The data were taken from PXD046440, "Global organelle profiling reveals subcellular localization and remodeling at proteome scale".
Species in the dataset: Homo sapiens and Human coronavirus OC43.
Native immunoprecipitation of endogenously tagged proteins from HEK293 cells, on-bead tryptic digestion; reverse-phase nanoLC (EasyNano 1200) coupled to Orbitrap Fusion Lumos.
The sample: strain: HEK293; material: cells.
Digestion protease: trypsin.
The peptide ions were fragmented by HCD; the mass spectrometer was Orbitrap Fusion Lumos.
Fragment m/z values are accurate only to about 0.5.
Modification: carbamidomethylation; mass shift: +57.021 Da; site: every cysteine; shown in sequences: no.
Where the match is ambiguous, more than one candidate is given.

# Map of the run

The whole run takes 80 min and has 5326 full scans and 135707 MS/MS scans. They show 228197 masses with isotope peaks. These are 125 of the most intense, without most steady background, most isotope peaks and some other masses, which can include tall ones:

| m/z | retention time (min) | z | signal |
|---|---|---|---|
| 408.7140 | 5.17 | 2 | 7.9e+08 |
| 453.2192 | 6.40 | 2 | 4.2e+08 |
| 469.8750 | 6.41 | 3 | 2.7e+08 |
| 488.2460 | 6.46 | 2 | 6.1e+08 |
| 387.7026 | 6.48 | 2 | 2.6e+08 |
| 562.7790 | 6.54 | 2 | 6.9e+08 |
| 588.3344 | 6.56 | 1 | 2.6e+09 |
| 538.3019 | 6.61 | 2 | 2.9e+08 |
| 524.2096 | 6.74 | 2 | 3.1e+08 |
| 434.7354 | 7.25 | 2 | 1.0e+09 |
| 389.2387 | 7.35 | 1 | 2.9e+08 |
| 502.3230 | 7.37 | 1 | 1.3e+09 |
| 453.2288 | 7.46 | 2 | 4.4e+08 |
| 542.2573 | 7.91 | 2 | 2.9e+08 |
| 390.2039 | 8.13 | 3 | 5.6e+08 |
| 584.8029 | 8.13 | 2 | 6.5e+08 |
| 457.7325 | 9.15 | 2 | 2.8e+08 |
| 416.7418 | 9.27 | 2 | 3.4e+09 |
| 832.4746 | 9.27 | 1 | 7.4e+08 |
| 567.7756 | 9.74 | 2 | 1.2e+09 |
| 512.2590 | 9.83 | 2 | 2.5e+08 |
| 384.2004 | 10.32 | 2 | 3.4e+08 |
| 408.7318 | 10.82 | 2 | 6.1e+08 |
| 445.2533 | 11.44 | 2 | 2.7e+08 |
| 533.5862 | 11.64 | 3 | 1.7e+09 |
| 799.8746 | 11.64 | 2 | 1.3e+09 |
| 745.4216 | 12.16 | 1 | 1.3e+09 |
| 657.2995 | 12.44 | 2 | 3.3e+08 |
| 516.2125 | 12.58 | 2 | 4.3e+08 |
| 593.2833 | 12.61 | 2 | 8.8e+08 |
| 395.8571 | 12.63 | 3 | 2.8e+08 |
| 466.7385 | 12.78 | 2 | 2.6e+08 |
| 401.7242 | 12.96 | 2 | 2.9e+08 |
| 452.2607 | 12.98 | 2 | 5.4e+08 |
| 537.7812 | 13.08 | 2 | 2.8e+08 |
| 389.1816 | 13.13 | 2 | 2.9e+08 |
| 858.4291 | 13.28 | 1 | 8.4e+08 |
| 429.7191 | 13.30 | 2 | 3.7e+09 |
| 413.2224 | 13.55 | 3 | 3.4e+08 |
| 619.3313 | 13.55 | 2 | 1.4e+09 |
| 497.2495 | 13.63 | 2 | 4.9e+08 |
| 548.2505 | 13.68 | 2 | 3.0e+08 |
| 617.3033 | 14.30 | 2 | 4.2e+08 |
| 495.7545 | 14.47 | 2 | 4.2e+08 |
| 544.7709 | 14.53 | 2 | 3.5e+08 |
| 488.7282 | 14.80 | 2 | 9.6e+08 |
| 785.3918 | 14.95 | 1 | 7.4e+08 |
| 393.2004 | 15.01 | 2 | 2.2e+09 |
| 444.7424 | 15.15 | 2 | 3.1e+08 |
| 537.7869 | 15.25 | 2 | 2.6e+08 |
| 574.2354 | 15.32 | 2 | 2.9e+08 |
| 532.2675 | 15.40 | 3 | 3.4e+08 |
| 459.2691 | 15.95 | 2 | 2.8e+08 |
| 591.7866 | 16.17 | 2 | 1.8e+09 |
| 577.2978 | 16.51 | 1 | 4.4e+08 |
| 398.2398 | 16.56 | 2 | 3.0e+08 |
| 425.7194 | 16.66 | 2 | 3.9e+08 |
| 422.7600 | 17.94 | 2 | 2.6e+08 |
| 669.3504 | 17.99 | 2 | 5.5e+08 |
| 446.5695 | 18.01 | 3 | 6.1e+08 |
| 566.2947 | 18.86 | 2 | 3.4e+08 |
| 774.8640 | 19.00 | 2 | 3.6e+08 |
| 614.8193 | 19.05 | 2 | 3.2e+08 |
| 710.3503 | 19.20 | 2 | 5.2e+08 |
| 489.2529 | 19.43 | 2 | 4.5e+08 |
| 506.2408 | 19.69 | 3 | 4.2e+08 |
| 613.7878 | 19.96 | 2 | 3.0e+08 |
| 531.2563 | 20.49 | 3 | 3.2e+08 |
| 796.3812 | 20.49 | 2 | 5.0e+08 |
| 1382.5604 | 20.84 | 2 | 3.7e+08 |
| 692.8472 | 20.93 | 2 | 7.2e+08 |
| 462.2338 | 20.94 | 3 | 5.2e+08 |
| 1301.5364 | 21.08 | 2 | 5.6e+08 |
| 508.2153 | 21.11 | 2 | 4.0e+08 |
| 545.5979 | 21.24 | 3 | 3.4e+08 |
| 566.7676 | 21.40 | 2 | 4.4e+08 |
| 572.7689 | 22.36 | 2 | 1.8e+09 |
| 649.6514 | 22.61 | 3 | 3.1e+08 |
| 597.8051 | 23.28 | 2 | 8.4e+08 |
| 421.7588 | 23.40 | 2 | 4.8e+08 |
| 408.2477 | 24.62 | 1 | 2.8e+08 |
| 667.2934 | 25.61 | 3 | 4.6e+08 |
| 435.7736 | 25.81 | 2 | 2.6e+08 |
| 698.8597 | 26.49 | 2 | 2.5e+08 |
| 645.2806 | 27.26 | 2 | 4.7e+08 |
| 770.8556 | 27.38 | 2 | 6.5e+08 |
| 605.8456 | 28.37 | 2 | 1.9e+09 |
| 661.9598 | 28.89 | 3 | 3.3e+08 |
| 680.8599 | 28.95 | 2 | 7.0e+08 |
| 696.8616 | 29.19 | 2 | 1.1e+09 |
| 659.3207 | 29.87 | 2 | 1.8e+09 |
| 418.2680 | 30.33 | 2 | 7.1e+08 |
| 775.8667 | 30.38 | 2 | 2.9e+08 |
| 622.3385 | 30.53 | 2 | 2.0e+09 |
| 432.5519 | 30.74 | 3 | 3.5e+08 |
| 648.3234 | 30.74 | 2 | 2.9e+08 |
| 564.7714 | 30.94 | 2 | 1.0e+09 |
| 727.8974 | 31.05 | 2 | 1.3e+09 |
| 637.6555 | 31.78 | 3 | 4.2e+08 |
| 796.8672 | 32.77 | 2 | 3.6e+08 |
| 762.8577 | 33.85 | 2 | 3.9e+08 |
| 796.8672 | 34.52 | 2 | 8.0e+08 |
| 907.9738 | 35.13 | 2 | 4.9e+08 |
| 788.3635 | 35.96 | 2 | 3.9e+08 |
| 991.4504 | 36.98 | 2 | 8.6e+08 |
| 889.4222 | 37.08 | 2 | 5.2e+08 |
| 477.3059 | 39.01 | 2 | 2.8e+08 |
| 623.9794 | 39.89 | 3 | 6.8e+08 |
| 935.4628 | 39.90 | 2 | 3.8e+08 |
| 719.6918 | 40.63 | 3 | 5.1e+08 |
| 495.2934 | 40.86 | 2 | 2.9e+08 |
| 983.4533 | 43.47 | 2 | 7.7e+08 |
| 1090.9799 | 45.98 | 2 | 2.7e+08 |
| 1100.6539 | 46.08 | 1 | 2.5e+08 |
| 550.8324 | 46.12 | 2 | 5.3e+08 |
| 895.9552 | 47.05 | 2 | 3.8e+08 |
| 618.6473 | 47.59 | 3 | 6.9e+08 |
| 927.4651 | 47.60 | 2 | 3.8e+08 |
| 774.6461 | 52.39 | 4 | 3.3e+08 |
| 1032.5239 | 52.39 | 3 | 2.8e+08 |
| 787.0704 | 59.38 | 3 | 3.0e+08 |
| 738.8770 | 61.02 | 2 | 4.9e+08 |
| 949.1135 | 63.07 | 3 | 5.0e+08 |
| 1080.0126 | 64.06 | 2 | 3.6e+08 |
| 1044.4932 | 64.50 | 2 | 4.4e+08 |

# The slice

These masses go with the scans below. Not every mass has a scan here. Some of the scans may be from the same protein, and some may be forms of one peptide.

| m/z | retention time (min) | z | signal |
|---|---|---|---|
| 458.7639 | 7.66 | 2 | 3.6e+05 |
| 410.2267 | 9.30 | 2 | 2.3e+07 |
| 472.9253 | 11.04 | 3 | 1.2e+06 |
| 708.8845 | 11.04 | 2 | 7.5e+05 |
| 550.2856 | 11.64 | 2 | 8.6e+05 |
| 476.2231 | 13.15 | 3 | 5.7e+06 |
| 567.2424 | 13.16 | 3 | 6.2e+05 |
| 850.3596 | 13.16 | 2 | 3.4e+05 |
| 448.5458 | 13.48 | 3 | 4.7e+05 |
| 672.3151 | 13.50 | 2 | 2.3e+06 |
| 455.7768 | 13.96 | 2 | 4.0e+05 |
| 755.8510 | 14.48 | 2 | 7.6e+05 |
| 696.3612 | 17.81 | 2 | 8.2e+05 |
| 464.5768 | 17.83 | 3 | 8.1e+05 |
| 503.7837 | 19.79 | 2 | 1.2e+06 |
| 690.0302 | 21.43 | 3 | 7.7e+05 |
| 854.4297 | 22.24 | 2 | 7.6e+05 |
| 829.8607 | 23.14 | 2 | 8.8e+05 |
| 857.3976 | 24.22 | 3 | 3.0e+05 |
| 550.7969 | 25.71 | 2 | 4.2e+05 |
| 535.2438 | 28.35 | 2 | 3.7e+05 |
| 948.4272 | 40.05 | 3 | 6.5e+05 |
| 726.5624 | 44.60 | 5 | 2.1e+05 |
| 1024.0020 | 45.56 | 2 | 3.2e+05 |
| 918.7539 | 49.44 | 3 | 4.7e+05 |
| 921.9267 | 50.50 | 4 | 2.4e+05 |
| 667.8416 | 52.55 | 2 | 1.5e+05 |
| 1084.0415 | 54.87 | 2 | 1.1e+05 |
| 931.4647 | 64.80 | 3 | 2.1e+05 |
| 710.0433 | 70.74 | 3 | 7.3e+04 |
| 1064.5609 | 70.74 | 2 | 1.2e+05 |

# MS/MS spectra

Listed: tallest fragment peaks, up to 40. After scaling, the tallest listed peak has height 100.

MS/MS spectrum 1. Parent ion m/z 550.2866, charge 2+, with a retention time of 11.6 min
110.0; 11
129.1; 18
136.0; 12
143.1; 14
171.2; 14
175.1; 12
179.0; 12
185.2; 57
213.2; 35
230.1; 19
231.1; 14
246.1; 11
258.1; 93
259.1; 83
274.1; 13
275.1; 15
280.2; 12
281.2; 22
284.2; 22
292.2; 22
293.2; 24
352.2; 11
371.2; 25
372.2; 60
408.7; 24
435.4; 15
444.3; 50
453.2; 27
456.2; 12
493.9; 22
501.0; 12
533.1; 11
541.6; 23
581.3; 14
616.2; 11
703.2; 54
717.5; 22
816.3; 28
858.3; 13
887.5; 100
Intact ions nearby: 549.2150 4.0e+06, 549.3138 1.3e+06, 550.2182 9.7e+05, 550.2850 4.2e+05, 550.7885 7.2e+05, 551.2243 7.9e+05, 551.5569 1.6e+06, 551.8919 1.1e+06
Top candidate: LVALSCHGSR
Confidence: 99%
Peak labels: 887.5 -> y8, 185.2 -> a2, 703.2 -> y6, 444.3 -> y8 2+, 213.2 -> b2, 816.3 -> y7, 408.7 -> y7 2+, 541.6 -> p-H2O 2+, 493.9 -> y9 2+, 284.2 -> b3, 456.2 -> y4, 175.1 -> y1, 616.2 -> y5, 110.0 -> imm H, 352.2 -> y6 2+

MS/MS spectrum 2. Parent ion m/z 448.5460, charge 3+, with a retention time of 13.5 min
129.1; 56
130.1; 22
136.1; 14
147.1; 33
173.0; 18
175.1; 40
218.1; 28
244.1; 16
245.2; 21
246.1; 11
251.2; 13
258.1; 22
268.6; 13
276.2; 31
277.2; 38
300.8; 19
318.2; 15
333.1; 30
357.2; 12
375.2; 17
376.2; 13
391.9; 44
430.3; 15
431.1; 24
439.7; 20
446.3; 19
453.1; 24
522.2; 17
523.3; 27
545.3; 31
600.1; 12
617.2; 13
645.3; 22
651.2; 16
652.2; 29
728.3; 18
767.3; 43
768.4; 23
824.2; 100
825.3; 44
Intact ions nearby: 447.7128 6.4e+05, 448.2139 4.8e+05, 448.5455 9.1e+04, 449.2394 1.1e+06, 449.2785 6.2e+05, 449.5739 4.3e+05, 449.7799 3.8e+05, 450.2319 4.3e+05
Top candidate: DHAEM(+15.99)QAVIDAK
Confidence: 99%
Peak labels: 129.1 -> y1-H2O, 147.1 -> y1, 545.3 -> y5, 333.1 -> y3, 218.1 -> y2, 453.1 -> b4, 300.8 -> b5 2+, 446.3 -> y4, 728.3 -> b6, 600.1 -> b5

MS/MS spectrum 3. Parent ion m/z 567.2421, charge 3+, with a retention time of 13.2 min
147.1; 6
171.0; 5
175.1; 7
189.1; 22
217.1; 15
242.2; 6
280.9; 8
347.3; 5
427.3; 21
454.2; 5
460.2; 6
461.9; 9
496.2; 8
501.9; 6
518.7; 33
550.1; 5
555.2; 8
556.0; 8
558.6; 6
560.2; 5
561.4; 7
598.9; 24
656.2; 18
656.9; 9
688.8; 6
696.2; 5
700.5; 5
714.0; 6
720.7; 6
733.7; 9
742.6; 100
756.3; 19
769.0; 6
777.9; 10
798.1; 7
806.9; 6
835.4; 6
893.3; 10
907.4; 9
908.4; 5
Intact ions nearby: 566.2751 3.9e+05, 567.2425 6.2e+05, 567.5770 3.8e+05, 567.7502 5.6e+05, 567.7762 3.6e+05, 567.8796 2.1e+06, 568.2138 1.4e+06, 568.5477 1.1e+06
Top candidate: SEGDDSGFTEDQTRR
Confidence: 99%
Peak labels: 742.6 -> y13 2+, 598.9 -> y10 2+, 189.1 -> a2, 656.2 -> y11 2+, 217.1 -> b2, 733.7 -> y13-H2O 2+ or y13-NH3 2+, 280.9 -> y4 2+, 555.2 -> y9 2+, 175.1 -> y1, 714.0 -> y12 2+, 806.9 -> y14 2+, 560.2 -> y4

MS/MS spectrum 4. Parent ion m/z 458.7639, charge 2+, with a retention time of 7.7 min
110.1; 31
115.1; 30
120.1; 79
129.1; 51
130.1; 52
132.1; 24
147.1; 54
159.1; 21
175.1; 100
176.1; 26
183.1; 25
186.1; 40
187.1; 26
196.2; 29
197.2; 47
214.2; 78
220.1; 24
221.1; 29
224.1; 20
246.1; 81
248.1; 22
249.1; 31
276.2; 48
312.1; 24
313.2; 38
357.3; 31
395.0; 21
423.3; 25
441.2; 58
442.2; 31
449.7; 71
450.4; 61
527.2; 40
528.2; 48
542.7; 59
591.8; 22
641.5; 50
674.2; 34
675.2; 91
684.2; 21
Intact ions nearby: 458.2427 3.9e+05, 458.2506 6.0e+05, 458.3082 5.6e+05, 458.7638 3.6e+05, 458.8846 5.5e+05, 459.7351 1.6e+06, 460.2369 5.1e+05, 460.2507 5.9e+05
Top candidate: LEKAAQTR
Confidence: 55%
Next best: RIGNSLEK - 25%; none of these - 20%
The evidence is split between these peptides.
Peak labels under the best match: 175.1 -> y1, 449.7 -> p-H2O 2+, 641.5 -> b6, 276.2 -> y2, 674.2 -> y6

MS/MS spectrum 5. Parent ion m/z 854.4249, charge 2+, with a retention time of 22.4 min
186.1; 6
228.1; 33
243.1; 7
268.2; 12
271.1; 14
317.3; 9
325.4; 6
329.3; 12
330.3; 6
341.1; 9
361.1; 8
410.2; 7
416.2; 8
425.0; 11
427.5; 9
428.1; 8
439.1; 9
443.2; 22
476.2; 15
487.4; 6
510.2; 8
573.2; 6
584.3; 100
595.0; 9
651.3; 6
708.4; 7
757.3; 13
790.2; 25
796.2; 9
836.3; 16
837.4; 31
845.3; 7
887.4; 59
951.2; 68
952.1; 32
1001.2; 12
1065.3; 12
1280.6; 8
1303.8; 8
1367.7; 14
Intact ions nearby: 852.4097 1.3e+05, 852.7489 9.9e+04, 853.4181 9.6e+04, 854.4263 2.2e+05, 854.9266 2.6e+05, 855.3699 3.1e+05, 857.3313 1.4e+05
Top candidate: VQISSQNPPPSPM(+15.99)PGR
Confidence: 99%
Peak labels: 951.2 -> y9, 228.1 -> b2, 952.1 -> y9 M+1, 837.4 -> b8-NH3 or y8-NH3, 836.3 -> b8-H2O or y8-H2O, 476.2 -> y4, 1367.7 -> y13, 757.3 -> y7 or b7, 1065.3 -> y10, 329.3 -> y3, 341.1 -> b3, 427.5 -> y8 2+, 428.1 -> b4, 1280.6 -> y12, 845.3 -> p-H2O 2+, 410.2 -> b4-H2O, 573.2 -> y5, 487.4 -> a5

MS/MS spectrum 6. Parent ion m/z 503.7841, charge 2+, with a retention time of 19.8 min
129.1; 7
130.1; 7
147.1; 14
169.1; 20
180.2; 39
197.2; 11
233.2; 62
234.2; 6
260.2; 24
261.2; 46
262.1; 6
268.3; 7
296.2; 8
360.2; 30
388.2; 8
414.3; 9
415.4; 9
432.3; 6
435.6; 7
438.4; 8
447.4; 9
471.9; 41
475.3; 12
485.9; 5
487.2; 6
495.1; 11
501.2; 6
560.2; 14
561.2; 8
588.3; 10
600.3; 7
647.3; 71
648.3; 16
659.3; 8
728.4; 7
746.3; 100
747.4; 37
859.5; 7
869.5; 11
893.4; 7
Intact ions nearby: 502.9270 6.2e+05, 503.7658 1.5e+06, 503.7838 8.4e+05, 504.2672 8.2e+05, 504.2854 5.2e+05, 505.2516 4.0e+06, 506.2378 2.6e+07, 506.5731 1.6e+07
Top candidate: LM(+15.99)SALTQVK
Confidence: 99%
Peak labels: 746.3 -> y7, 233.2 -> a2, 261.2 -> b2, 747.4 -> y7 M+1, 147.1 -> y1, 475.3 -> y4, 588.3 -> y5, 447.4 -> y8 2+, 659.3 -> y6, 438.4 -> y8-H2O 2+, 130.1 -> y1-NH3, 129.1 -> y1-H2O, 728.4 -> y7-H2O, 893.4 -> y8

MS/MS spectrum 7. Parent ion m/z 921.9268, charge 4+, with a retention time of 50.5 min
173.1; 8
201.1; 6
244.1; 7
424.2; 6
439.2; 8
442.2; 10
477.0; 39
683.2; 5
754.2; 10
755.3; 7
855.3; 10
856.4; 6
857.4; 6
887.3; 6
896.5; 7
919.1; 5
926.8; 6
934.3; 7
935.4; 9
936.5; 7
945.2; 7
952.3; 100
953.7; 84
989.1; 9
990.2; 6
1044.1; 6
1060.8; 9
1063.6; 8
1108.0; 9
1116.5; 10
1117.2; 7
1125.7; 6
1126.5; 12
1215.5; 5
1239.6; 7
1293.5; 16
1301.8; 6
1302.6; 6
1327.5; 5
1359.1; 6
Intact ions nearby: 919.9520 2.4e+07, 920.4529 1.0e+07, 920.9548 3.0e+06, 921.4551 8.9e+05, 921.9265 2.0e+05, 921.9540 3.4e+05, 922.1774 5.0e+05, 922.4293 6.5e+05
Top candidate: EAGSDFGPETSPVLHLDHSADSPVSSLPTAEDTYR
Confidence: 90%
Peak labels: 952.3 -> y8, 477.0 -> y8 2+, 754.2 -> y6, 1116.5 -> b22-H2O 2+ or b33 3+, 442.2 -> b5-H2O, 855.3 -> y7, 935.4 -> y8-NH3, 989.1 -> b19 2+, 173.1 -> a2 or b4 2+, 439.2 -> y3, 1239.6 -> y11, 934.3 -> y8-H2O, 1125.7 -> b22 2+, 856.4 -> y7 M+1, 1301.8 -> b26-H2O 2+, 201.1 -> b2, 683.2 -> y5

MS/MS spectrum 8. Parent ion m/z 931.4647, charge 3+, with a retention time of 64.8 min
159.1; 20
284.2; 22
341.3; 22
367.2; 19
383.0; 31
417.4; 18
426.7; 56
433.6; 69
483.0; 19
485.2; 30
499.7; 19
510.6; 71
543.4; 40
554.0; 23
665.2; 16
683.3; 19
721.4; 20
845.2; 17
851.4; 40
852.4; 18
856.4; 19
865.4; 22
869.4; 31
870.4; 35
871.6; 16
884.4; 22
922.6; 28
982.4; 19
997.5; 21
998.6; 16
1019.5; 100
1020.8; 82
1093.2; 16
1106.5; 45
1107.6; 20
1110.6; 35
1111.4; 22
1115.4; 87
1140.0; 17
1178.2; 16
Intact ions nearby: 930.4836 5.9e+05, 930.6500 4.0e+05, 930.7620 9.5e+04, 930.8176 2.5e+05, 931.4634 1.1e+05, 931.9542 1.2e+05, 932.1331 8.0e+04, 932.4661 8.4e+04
Top candidate: GHGDILQYLLTCEWSPGPPQPGTLR
Confidence: 90%
Peak labels: 1019.5 -> y10, 510.6 -> y10 2+, 1106.5 -> y11, 543.4 -> y5, 1110.6 -> b10, 922.6 -> y9, 554.0 -> y11 2+, 865.4 -> y8, 884.4 -> b8, 1111.4 -> b10 M+1, 997.5 -> b9, 159.1 -> imm W, 1107.6 -> y11 M+1, 721.4 -> b7, 499.7 -> b9 2+, 856.4 -> a8, 367.2 -> b4, 998.6 -> b9 M+1

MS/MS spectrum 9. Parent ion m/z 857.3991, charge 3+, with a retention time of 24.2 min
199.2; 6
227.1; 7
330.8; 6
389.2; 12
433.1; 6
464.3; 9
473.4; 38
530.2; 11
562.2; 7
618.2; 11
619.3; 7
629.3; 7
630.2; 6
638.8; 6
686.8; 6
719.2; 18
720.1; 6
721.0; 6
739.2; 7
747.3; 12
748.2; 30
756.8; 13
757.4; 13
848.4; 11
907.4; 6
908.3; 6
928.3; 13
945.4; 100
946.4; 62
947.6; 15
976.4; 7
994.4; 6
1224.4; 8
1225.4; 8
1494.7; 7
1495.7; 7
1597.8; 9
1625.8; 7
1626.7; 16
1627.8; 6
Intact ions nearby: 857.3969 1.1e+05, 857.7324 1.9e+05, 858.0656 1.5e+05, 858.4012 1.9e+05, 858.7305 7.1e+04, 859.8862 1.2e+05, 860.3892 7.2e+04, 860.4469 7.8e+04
Top candidate: YRLEGQCSTESNSLPETSAANQK
Confidence: 99%
Peak labels: 945.4 -> y9, 946.4 -> y9 M+1, 473.4 -> y9 2+, 748.2 -> b13-H2O 2+ or b13-NH3 2+, 719.2 -> y7, 756.8 -> b13 2+, 389.2 -> y3, 747.3 -> b6, 618.2 -> y6, 848.4 -> y8, 530.2 -> y10 2+, 464.3 -> y9-H2O 2+, 1224.4 -> b10, 619.3 -> b5, 1625.8 -> b14, 562.2 -> b4, 907.4 -> b7, 433.1 -> b3, 720.1 -> y7 M+1, 994.4 -> b8

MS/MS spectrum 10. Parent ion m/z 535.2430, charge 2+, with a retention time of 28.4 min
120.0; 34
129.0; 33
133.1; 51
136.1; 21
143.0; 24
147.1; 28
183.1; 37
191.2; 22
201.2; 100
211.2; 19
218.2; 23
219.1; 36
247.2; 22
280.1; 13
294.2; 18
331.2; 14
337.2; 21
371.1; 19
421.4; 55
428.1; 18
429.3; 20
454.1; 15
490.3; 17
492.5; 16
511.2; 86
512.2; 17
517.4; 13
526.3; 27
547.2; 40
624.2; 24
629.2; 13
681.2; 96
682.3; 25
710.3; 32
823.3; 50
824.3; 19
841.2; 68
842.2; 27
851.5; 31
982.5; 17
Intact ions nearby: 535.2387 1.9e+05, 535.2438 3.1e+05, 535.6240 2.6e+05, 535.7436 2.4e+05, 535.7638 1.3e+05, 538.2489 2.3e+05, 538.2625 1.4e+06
Top candidate: EVCGLGCFK
Confidence: 99%
Peak labels: 201.2 -> a2, 681.2 -> y6, 511.2 -> y4, 841.2 -> y7, 421.4 -> y7 2+, 120.0 -> imm F, 129.0 -> y1-H2O, 147.1 -> y1, 842.2 -> y7 M+1, 526.3 -> p-H2O 2+, 682.3 -> y6 M+1, 624.2 -> y5, 371.1 -> b3-H2O, 211.2 -> b2-H2O, 428.1 -> b4-H2O, 294.2 -> y2, 512.2 -> y4 M+1, 454.1 -> y3

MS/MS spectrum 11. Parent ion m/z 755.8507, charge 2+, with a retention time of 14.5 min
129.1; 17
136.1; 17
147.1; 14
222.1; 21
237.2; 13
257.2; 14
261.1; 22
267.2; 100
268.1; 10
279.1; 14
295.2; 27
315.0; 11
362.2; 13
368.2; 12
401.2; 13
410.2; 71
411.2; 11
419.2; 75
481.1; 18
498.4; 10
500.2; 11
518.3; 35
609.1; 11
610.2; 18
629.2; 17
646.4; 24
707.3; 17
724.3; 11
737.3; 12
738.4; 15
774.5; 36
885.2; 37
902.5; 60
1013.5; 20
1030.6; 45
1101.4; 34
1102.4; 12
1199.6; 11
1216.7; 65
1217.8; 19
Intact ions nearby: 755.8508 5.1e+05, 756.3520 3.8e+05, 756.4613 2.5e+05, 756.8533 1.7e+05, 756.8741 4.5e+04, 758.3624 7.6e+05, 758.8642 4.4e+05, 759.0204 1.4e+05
Top candidate: MYDAQQQQVGTNK
Confidence: 99%
Peak labels: 267.2 -> a2, 419.2 -> y4, 410.2 -> b3, 1216.7 -> y11, 902.5 -> y8, 1030.6 -> y9, 774.5 -> y7, 518.3 -> y5, 1101.4 -> y10, 295.2 -> b2, 646.4 -> y6, 261.1 -> y2, 1013.5 -> y9-NH3, 1217.8 -> y11 M+1, 481.1 -> b4, 136.1 -> imm Y, 629.2 -> y6-NH3, 129.1 -> y1-H2O, 147.1 -> y1, 362.2 -> y3, 401.2 -> y4-H2O, 1102.4 -> y10 M+1, 737.3 -> b6, 411.2 -> b3 M+1, 500.2 -> y5-H2O, 1199.6 -> y11-NH3, 609.1 -> b5 or y11 2+

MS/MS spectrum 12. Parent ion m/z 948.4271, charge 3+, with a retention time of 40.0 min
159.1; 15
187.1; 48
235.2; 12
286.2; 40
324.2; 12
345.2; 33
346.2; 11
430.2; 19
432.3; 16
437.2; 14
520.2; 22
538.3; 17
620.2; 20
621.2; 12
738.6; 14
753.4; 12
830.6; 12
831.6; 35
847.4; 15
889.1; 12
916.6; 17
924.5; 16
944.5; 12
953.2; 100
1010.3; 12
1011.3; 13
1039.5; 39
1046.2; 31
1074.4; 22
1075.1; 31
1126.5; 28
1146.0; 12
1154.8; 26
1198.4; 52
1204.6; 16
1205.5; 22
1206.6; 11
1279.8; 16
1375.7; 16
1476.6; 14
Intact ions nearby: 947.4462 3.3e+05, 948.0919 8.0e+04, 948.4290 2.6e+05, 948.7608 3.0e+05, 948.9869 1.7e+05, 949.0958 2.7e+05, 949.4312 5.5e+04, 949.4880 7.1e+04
Top candidate: GEVYSCGWGADGQTGLGHYN(+0.98)ITSSPTK
Confidence: 30%
Next best: GEVYSCGWGADGQ(+0.98)TGLGHYNITSSPTK - 10%; none of these - 60%
Localization is not certain.
Peak labels under the best match: 953.2 -> y19 2+, 1198.4 -> y23 2+, 187.1 -> b2, 286.2 -> b3, 831.6 -> y16 2+, 345.2 -> y3, 1046.2 -> y20 2+, 1154.8 -> y22 2+, 1205.5 -> y11, 1074.4 -> y21 2+, 620.2 -> y6 or b12 2+, 1279.8 -> y24 2+, 1375.7 -> y13, 432.3 -> y4, 924.5 -> y18 2+, 159.1 -> imm W, 1476.6 -> y14, 753.4 -> b7, 889.1 -> y17 2+, 1146.0 -> y22-NH3 2+ or y22-H2O 2+

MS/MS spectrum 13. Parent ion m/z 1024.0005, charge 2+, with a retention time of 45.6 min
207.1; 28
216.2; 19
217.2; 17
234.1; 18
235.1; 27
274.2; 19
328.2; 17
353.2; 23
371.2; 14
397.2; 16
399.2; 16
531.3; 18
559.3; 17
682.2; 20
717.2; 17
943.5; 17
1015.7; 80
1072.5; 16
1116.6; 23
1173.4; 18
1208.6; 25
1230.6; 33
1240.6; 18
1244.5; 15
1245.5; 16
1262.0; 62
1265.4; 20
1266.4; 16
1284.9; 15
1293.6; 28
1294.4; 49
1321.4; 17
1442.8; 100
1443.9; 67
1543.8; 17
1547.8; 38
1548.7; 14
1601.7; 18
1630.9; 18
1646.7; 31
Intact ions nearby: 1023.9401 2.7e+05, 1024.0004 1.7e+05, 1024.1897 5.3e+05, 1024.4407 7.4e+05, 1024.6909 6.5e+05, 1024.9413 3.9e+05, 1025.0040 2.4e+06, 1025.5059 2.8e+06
Top candidate: ESEASTPTATEVEALGGELR
Confidence: 90%
Peak labels: 1442.8 -> y14, 1443.9 -> y14 M+1, 531.3 -> y5, 1630.9 -> y16 or b17, 1173.4 -> y11, 328.2 -> b3-H2O, 1543.8 -> y15, 943.5 -> y9, 1072.5 -> y10, 399.2 -> b4-H2O or y3-H2O, 1244.5 -> y12

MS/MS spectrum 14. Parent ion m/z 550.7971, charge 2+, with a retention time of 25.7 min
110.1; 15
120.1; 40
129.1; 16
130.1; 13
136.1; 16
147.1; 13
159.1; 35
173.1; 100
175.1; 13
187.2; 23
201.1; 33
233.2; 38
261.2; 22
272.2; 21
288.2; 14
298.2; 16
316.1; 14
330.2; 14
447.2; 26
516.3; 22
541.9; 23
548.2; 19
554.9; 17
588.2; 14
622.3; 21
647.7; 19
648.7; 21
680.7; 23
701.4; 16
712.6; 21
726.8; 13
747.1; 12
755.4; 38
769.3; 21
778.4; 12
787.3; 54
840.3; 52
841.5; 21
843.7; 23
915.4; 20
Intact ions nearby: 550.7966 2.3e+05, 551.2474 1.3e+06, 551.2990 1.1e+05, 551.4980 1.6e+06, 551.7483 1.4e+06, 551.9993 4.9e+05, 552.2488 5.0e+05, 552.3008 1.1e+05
Top candidate: FLAFSGPHPK
Confidence: 90%
Peak labels: 840.3 -> y8, 233.2 -> a2, 541.9 -> p-H2O 2+, 261.2 -> b2, 841.5 -> y8 M+1, 622.3 -> y6, 769.3 -> y7, 548.2 -> b5-H2O, 129.1 -> y1-H2O, 110.1 -> imm H, 147.1 -> y1

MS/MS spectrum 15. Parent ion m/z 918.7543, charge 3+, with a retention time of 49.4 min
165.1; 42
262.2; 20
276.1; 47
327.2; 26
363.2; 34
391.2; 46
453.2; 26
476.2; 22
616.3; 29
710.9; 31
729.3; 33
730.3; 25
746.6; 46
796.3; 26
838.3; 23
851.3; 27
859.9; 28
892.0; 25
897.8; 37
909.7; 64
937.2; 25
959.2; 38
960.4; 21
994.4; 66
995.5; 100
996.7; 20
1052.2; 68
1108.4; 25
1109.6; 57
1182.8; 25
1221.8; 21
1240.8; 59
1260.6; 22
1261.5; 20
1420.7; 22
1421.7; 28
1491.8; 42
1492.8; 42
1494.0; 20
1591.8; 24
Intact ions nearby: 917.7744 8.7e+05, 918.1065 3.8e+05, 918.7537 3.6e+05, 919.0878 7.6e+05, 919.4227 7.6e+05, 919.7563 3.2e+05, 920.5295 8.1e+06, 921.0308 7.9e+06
Top candidate: M(+15.99)QDFDGQVVQVACGQDHSLFLTDK
Confidence: 99%
Peak labels: 909.7 -> y16 2+, 276.1 -> b2, 391.2 -> b3, 746.6 -> y13 2+, 1492.8 -> y13 M+1, 1491.8 -> y13, 959.2 -> y17 2+, 897.8 -> b16 2+, 363.2 -> y3, 710.9 -> y12 2+, 859.9 -> y15 2+, 851.3 -> y15-H2O 2+ or y15-NH3 2+, 796.3 -> y14 2+, 327.2 -> b5 2+, 1182.8 -> y21 2+, 937.2 -> b8, 838.3 -> b7, 476.2 -> y4, 1420.7 -> y12, 1260.6 -> y11, 262.2 -> y2, 1261.5 -> y11 M+1

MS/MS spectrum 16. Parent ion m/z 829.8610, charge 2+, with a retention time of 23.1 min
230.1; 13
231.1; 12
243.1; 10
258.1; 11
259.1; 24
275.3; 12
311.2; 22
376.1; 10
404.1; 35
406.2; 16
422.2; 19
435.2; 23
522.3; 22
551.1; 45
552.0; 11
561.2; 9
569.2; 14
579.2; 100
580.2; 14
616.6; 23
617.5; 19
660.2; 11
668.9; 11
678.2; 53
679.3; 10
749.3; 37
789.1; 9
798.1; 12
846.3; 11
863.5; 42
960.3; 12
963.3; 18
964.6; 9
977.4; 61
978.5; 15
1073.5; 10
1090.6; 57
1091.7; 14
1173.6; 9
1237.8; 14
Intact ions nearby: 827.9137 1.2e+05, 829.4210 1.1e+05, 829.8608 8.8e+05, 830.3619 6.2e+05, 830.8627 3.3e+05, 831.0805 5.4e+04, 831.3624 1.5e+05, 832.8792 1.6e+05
Top candidate: EEYM(+15.99)LNNAVGSCQK
Confidence: 99%
Peak labels: 579.2 -> y5, 977.4 -> y9, 1090.6 -> y10, 678.2 -> y6, 551.1 -> b4-H2O, 863.5 -> y8, 749.3 -> y7, 404.1 -> b3-H2O, 259.1 -> b2, 435.2 -> y3, 522.3 -> y4, 422.2 -> b3, 963.3 -> b8-H2O, 978.5 -> y9 M+1, 580.2 -> y5 M+1, 569.2 -> b4, 1091.7 -> y10 M+1, 1237.8 -> y11, 960.3 -> y9-NH3, 275.3 -> y2, 552.0 -> b4-H2O M+1, 660.2 -> y6-H2O, 846.3 -> y8-NH3, 258.1 -> y2-NH3, 679.3 -> y6 M+1, 1073.5 -> y10-NH3, 561.2 -> y5-H2O

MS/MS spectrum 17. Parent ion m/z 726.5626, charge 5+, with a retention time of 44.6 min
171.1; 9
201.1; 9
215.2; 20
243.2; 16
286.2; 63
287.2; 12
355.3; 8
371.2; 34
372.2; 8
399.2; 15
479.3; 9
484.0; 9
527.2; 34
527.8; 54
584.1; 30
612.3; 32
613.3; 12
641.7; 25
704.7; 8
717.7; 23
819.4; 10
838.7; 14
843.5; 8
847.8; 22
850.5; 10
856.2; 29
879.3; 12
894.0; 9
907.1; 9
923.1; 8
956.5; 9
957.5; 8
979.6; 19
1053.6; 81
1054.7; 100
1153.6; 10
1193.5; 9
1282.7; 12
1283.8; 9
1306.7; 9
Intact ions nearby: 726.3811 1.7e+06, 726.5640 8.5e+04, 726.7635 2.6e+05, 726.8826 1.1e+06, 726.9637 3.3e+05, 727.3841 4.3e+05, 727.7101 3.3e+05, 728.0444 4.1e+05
Top candidate: SSGIGAAAEVLVNLYMNDHRPKAQATSPDLESMR
Confidence: 35%
Next best: DVSETSFQNAMLKPMCETLTYISKEQLLSHK - 20%; none of these - 45%
The evidence is split between these peptides.
Peak labels under the best match: 717.7 -> y13 2+, 1282.7 -> b14, 1153.6 -> b22-H2O 2+, 1283.8 -> b14 M+1, 956.5 -> b11, 843.5 -> b10

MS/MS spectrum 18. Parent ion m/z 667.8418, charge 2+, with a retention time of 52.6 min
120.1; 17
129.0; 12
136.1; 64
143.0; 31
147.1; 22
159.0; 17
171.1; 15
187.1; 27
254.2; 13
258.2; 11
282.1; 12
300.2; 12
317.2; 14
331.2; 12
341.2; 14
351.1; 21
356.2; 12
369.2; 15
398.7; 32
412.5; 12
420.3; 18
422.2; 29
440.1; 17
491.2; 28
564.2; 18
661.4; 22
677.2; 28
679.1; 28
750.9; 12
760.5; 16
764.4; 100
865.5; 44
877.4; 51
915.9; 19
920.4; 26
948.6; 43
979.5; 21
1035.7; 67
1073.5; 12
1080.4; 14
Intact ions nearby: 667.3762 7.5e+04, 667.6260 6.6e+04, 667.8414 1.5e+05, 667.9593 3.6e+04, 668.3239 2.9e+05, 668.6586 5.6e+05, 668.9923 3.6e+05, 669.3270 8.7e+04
Top candidate: EGLSALSWACLK
Confidence: 99%
Peak labels: 764.4 -> y6, 1035.7 -> y9, 877.4 -> y7, 948.6 -> y8, 677.2 -> y5, 491.2 -> y4, 187.1 -> b2, 147.1 -> y1, 420.3 -> y3, 440.1 -> b5-H2O, 369.2 -> b4-H2O, 129.0 -> y1-H2O, 300.2 -> b3, 282.1 -> b3-H2O

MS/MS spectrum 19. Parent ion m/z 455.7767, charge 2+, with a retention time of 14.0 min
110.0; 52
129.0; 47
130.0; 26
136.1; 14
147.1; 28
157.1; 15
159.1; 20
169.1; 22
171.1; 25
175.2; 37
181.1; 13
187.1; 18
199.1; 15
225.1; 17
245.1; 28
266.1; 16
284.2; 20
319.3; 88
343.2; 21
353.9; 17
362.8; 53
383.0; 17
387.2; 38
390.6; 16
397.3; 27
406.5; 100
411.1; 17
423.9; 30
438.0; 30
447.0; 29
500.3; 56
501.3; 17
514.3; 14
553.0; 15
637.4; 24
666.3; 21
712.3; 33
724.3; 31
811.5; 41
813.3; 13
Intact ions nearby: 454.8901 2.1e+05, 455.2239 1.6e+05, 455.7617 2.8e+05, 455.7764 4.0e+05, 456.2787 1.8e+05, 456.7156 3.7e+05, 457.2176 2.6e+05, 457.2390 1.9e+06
Top candidate: VSSHLVLR
Confidence: 99%
Peak labels: 406.5 -> y7 2+, 319.3 -> y5 2+, 500.3 -> y4, 362.8 -> y6 2+, 110.0 -> imm H, 811.5 -> y7, 387.2 -> y3, 175.2 -> y1, 724.3 -> y6, 447.0 -> p-H2O 2+, 637.4 -> y5, 169.1 -> b2-H2O, 159.1 -> a2, 187.1 -> b2, 353.9 -> y6-H2O 2+, 411.1 -> b4, 501.3 -> y4 M+1, 157.1 -> y1-H2O

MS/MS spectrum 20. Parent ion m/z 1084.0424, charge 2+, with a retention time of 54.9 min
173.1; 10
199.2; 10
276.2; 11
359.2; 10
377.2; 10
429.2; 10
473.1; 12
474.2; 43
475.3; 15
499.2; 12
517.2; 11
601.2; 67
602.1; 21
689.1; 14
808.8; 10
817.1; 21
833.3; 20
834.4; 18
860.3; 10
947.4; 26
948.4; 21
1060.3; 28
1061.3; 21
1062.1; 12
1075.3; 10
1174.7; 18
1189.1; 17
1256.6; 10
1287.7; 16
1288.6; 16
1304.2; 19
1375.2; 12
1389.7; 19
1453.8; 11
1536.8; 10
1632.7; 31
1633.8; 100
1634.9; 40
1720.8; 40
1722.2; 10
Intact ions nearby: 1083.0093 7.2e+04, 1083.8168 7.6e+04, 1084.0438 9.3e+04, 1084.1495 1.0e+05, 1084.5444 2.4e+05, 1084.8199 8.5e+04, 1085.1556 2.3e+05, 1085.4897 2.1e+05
Top candidate: AGFTASPFTNLLNGSSQPTTR
Confidence: 99%
Peak labels: 474.2 -> y4, 1632.7 -> y15, 1060.3 -> y10, 947.4 -> y9, 1061.3 -> y10 M+1, 817.1 -> y15 2+, 833.3 -> y8, 1288.6 -> y12 M+1, 1287.7 -> y12, 475.3 -> y4 M+1, 689.1 -> y6, 517.2 -> b6-H2O, 276.2 -> y2 or b3, 377.2 -> y3 or b4, 860.3 -> y16 2+, 359.2 -> b4-H2O or y3-H2O

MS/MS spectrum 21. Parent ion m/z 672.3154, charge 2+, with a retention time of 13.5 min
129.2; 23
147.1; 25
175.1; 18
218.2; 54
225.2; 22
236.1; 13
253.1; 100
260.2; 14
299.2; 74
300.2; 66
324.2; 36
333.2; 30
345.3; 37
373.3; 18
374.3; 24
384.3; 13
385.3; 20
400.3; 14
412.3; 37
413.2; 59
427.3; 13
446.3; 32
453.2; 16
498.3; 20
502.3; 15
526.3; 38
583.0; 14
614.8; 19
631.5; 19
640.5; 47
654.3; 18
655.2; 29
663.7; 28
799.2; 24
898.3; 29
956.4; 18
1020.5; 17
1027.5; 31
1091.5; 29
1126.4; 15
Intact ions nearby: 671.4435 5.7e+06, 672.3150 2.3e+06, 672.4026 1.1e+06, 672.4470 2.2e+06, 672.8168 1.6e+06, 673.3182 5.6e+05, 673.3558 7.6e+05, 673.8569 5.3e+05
The same neutral mass as scan 2, in a different charge state and at about the same time. Shared peaks include that scan's b4, y1, y2, y3 and y4.
Top candidate: DHAEM(+15.99)QAVIDAK
Confidence: 99%
Peak labels: 253.1 -> b2, 218.2 -> y2, 324.2 -> b3, 446.3 -> y4, 333.2 -> y3, 898.3 -> b8, 1091.5 -> y10, 663.7 -> p-H2O 2+, 147.1 -> y1, 799.2 -> b7, 129.2 -> y1-H2O, 225.2 -> a2, 614.8 -> y11 2+, 1020.5 -> y9, 453.2 -> b4, 1126.4 -> b10, 400.3 -> b7 2+, 236.1 -> b2-NH3

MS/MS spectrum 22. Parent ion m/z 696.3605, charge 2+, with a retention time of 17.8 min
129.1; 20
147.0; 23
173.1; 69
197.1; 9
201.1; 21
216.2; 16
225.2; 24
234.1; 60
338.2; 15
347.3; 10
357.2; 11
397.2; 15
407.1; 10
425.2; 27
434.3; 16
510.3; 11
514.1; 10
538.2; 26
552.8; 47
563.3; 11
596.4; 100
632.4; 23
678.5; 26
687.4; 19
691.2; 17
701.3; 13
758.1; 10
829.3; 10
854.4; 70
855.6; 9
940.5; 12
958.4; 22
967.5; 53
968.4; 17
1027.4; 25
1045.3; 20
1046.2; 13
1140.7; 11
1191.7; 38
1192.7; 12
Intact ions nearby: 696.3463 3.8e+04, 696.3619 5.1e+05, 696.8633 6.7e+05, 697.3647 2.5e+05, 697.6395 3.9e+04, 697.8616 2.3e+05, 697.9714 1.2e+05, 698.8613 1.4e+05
Top candidate: TVSHLYQESISK
Confidence: 99%
Peak labels: 596.4 -> y10 2+, 854.4 -> y7, 173.1 -> a2, 234.1 -> y2, 967.5 -> y8, 552.8 -> y9 2+, 1191.7 -> y10, 425.2 -> b4, 538.2 -> b5, 1027.4 -> b9-H2O, 147.0 -> y1, 958.4 -> b8, 201.1 -> b2, 129.1 -> y1-H2O, 1045.3 -> b9, 687.4 -> p-H2O 2+, 968.4 -> y8 M+1, 434.3 -> y4, 216.2 -> y2-H2O, 397.2 -> a4, 1046.2 -> b9 M+1, 701.3 -> b6, 940.5 -> b8-H2O, 1192.7 -> y10 M+1, 510.3 -> a5, 563.3 -> y5, 347.3 -> y3, 407.1 -> b4-H2O, 829.3 -> b7, 855.6 -> y7 M+1

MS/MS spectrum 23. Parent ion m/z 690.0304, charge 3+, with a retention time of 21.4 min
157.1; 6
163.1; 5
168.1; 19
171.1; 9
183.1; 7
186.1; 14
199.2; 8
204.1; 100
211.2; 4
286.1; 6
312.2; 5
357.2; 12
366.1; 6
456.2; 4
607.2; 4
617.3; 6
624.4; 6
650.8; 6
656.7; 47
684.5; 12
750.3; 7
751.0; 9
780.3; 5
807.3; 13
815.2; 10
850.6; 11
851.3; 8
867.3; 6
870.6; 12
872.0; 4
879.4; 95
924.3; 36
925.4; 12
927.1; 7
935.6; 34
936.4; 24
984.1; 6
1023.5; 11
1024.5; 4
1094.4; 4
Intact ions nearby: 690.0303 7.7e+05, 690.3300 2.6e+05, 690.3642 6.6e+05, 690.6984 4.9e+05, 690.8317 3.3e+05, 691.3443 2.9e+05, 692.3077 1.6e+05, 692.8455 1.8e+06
Top candidate: TPLGSISAENQRPREDAVK
Confidence: 90%
Peak labels: 879.4 -> y16 2+, 656.7 -> y18 3+, 935.6 -> y17 2+, 807.3 -> y14 2+, 850.6 -> y15 2+, 171.1 -> a2, 199.2 -> b2, 750.3 -> y13 2+, 984.1 -> y18 2+, 312.2 -> b3, 456.2 -> b5

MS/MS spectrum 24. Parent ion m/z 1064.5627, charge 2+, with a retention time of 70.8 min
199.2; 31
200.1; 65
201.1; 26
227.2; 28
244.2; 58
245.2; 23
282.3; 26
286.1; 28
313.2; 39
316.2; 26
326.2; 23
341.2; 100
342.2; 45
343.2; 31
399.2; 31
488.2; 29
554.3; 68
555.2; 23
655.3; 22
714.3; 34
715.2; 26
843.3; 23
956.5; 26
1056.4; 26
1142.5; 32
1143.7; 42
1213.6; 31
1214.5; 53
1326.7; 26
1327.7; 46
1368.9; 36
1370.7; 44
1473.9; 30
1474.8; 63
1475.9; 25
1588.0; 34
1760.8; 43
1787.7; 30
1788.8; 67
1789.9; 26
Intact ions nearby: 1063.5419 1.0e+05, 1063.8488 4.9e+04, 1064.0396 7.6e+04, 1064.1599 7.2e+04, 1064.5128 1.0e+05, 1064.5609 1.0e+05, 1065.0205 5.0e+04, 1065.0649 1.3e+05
Top candidate: AQLTQLFLASVLECPFYK
Confidence: 99%
Peak labels: 554.3 -> y4, 200.1 -> b2, 313.2 -> b3, 714.3 -> y5, 1142.5 -> y9, 1213.6 -> y10, 1473.9 -> y12, 1326.7 -> y11, 956.5 -> y7, 843.3 -> y6, 555.2 -> y4 M+1, 655.3 -> b6

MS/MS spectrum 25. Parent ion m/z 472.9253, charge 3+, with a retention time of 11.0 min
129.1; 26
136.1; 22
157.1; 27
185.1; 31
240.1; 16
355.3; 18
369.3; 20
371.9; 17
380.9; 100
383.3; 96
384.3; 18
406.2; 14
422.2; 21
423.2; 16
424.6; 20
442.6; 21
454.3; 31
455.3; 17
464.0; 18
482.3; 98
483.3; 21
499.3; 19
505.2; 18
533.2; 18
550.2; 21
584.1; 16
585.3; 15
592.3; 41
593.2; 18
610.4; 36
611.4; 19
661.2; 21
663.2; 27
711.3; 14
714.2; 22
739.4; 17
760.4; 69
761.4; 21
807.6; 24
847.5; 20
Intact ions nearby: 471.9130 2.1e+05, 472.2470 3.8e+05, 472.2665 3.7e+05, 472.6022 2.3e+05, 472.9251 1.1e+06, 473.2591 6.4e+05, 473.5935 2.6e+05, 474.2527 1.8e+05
Top candidate: RLLVQEQQM(+15.99)QK
Confidence: 99%
Peak labels: 482.3 -> b4, 383.3 -> b3, 610.4 -> b5, 454.3 -> a4, 129.1 -> a1 or y1-H2O, 483.3 -> b4 M+1, 661.2 -> y5-NH3, 422.2 -> y3, 550.2 -> y4, 611.4 -> b5 M+1, 355.3 -> a3, 533.2 -> y4-NH3, 384.3 -> b3 M+1, 739.4 -> b6

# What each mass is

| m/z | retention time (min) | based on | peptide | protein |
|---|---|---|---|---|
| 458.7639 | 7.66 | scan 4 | LEKAAQTR (uncertain) | LRP1, if the peptide is right |
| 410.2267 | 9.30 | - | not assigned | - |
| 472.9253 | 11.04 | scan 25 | RLLVQEQQM(+15.99)QK | RASAL2 |
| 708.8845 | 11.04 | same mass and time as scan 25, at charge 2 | RLLVQEQQM(+15.99)QK | RASAL2 |
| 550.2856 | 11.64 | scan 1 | LVALSCHGSR | TANC1 |
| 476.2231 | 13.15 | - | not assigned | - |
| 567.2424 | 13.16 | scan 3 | SEGDDSGFTEDQTRR | CCSER1 |
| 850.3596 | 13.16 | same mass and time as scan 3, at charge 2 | SEGDDSGFTEDQTRR | CCSER1 |
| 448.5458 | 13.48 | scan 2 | DHAEM(+15.99)QAVIDAK | RASAL2 |
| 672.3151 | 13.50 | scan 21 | DHAEM(+15.99)QAVIDAK | RASAL2 |
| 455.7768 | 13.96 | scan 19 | VSSHLVLR | TANC1 |
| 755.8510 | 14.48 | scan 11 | MYDAQQQQVGTNK | LRP1 |
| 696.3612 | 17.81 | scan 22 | TVSHLYQESISK | TANC1 |
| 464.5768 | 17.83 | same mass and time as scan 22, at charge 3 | TVSHLYQESISK | TANC1 |
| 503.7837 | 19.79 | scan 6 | LM(+15.99)SALTQVK | RASAL2 |
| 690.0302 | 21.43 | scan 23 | TPLGSISAENQRPREDAVK | TANC1 |
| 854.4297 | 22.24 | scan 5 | VQISSQNPPPSPM(+15.99)PGR | TANC1 |
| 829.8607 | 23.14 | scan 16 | EEYM(+15.99)LNNAVGSCQK | HIBCH |
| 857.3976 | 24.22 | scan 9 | YRLEGQCSTESNSLPETSAANQK | CCSER1 |
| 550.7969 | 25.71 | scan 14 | FLAFSGPHPK | CDC14A |
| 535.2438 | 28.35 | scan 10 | EVCGLGCFK | KIAA0930 |
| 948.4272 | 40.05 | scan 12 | GEVYSCGWGADGQTGLGHYN(+0.98)ITSSPTK (only a guess) | RCC1L, if the peptide is right |
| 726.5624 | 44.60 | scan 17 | SSGIGAAAEVLVNLYMNDHRPKAQATSPDLESMR (only a guess) | MICAL2, if the peptide is right |
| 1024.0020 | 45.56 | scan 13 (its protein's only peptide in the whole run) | ESEASTPTATEVEALGGELR | FRMD5 (rests on one peptide) |
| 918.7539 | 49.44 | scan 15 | M(+15.99)QDFDGQVVQVACGQDHSLFLTDK | RCC1L |
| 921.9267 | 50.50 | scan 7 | EAGSDFGPETSPVLHLDHSADSPVSSLPTAEDTYR | TANC1 |
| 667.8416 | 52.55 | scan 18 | EGLSALSWACLK | TANC1 |
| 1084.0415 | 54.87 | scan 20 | AGFTASPFTNLLNGSSQPTTR | CDC14A |
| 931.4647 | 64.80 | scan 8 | GHGDILQYLLTCEWSPGPPQPGTLR | TANC1 |
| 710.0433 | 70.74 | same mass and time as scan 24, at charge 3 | AQLTQLFLASVLECPFYK | FASTKD3 |
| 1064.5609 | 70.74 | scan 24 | AQLTQLFLASVLECPFYK | FASTKD3 |

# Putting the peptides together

- Scans 1, 5, 7, 8, 18, 19, 22 and 23: 8 peptides of Protein TANC1 (TANC1, Q9C0D5). These scans cover residues 19-53, 427-436, 478-496, 692-699, 1012-1036, 1177-1188, 1554-1569 and 1822-1833 of its 1861 residues.
- Scans 2, 6, 21 and 25: 3 peptides of Ras GTPase-activating protein nGAP (RASAL2, Q9UJF2). These scans cover residues 1013-1023, 1067-1078 and 1099-1107 of its 1139 residues.
- Scans 3 and 9: 2 peptides of Serine-rich coiled-coil domain-containing protein 1 (CCSER1, Q9C0I3). These scans cover residues 157-171 and 324-346 of its 900 residues.
- Scans 14 and 20: 2 peptides of Dual specificity protein phosphatase CDC14A (CDC14A, Q9UNH5). These scans cover residues 188-197 and 506-526 of its 594 residues.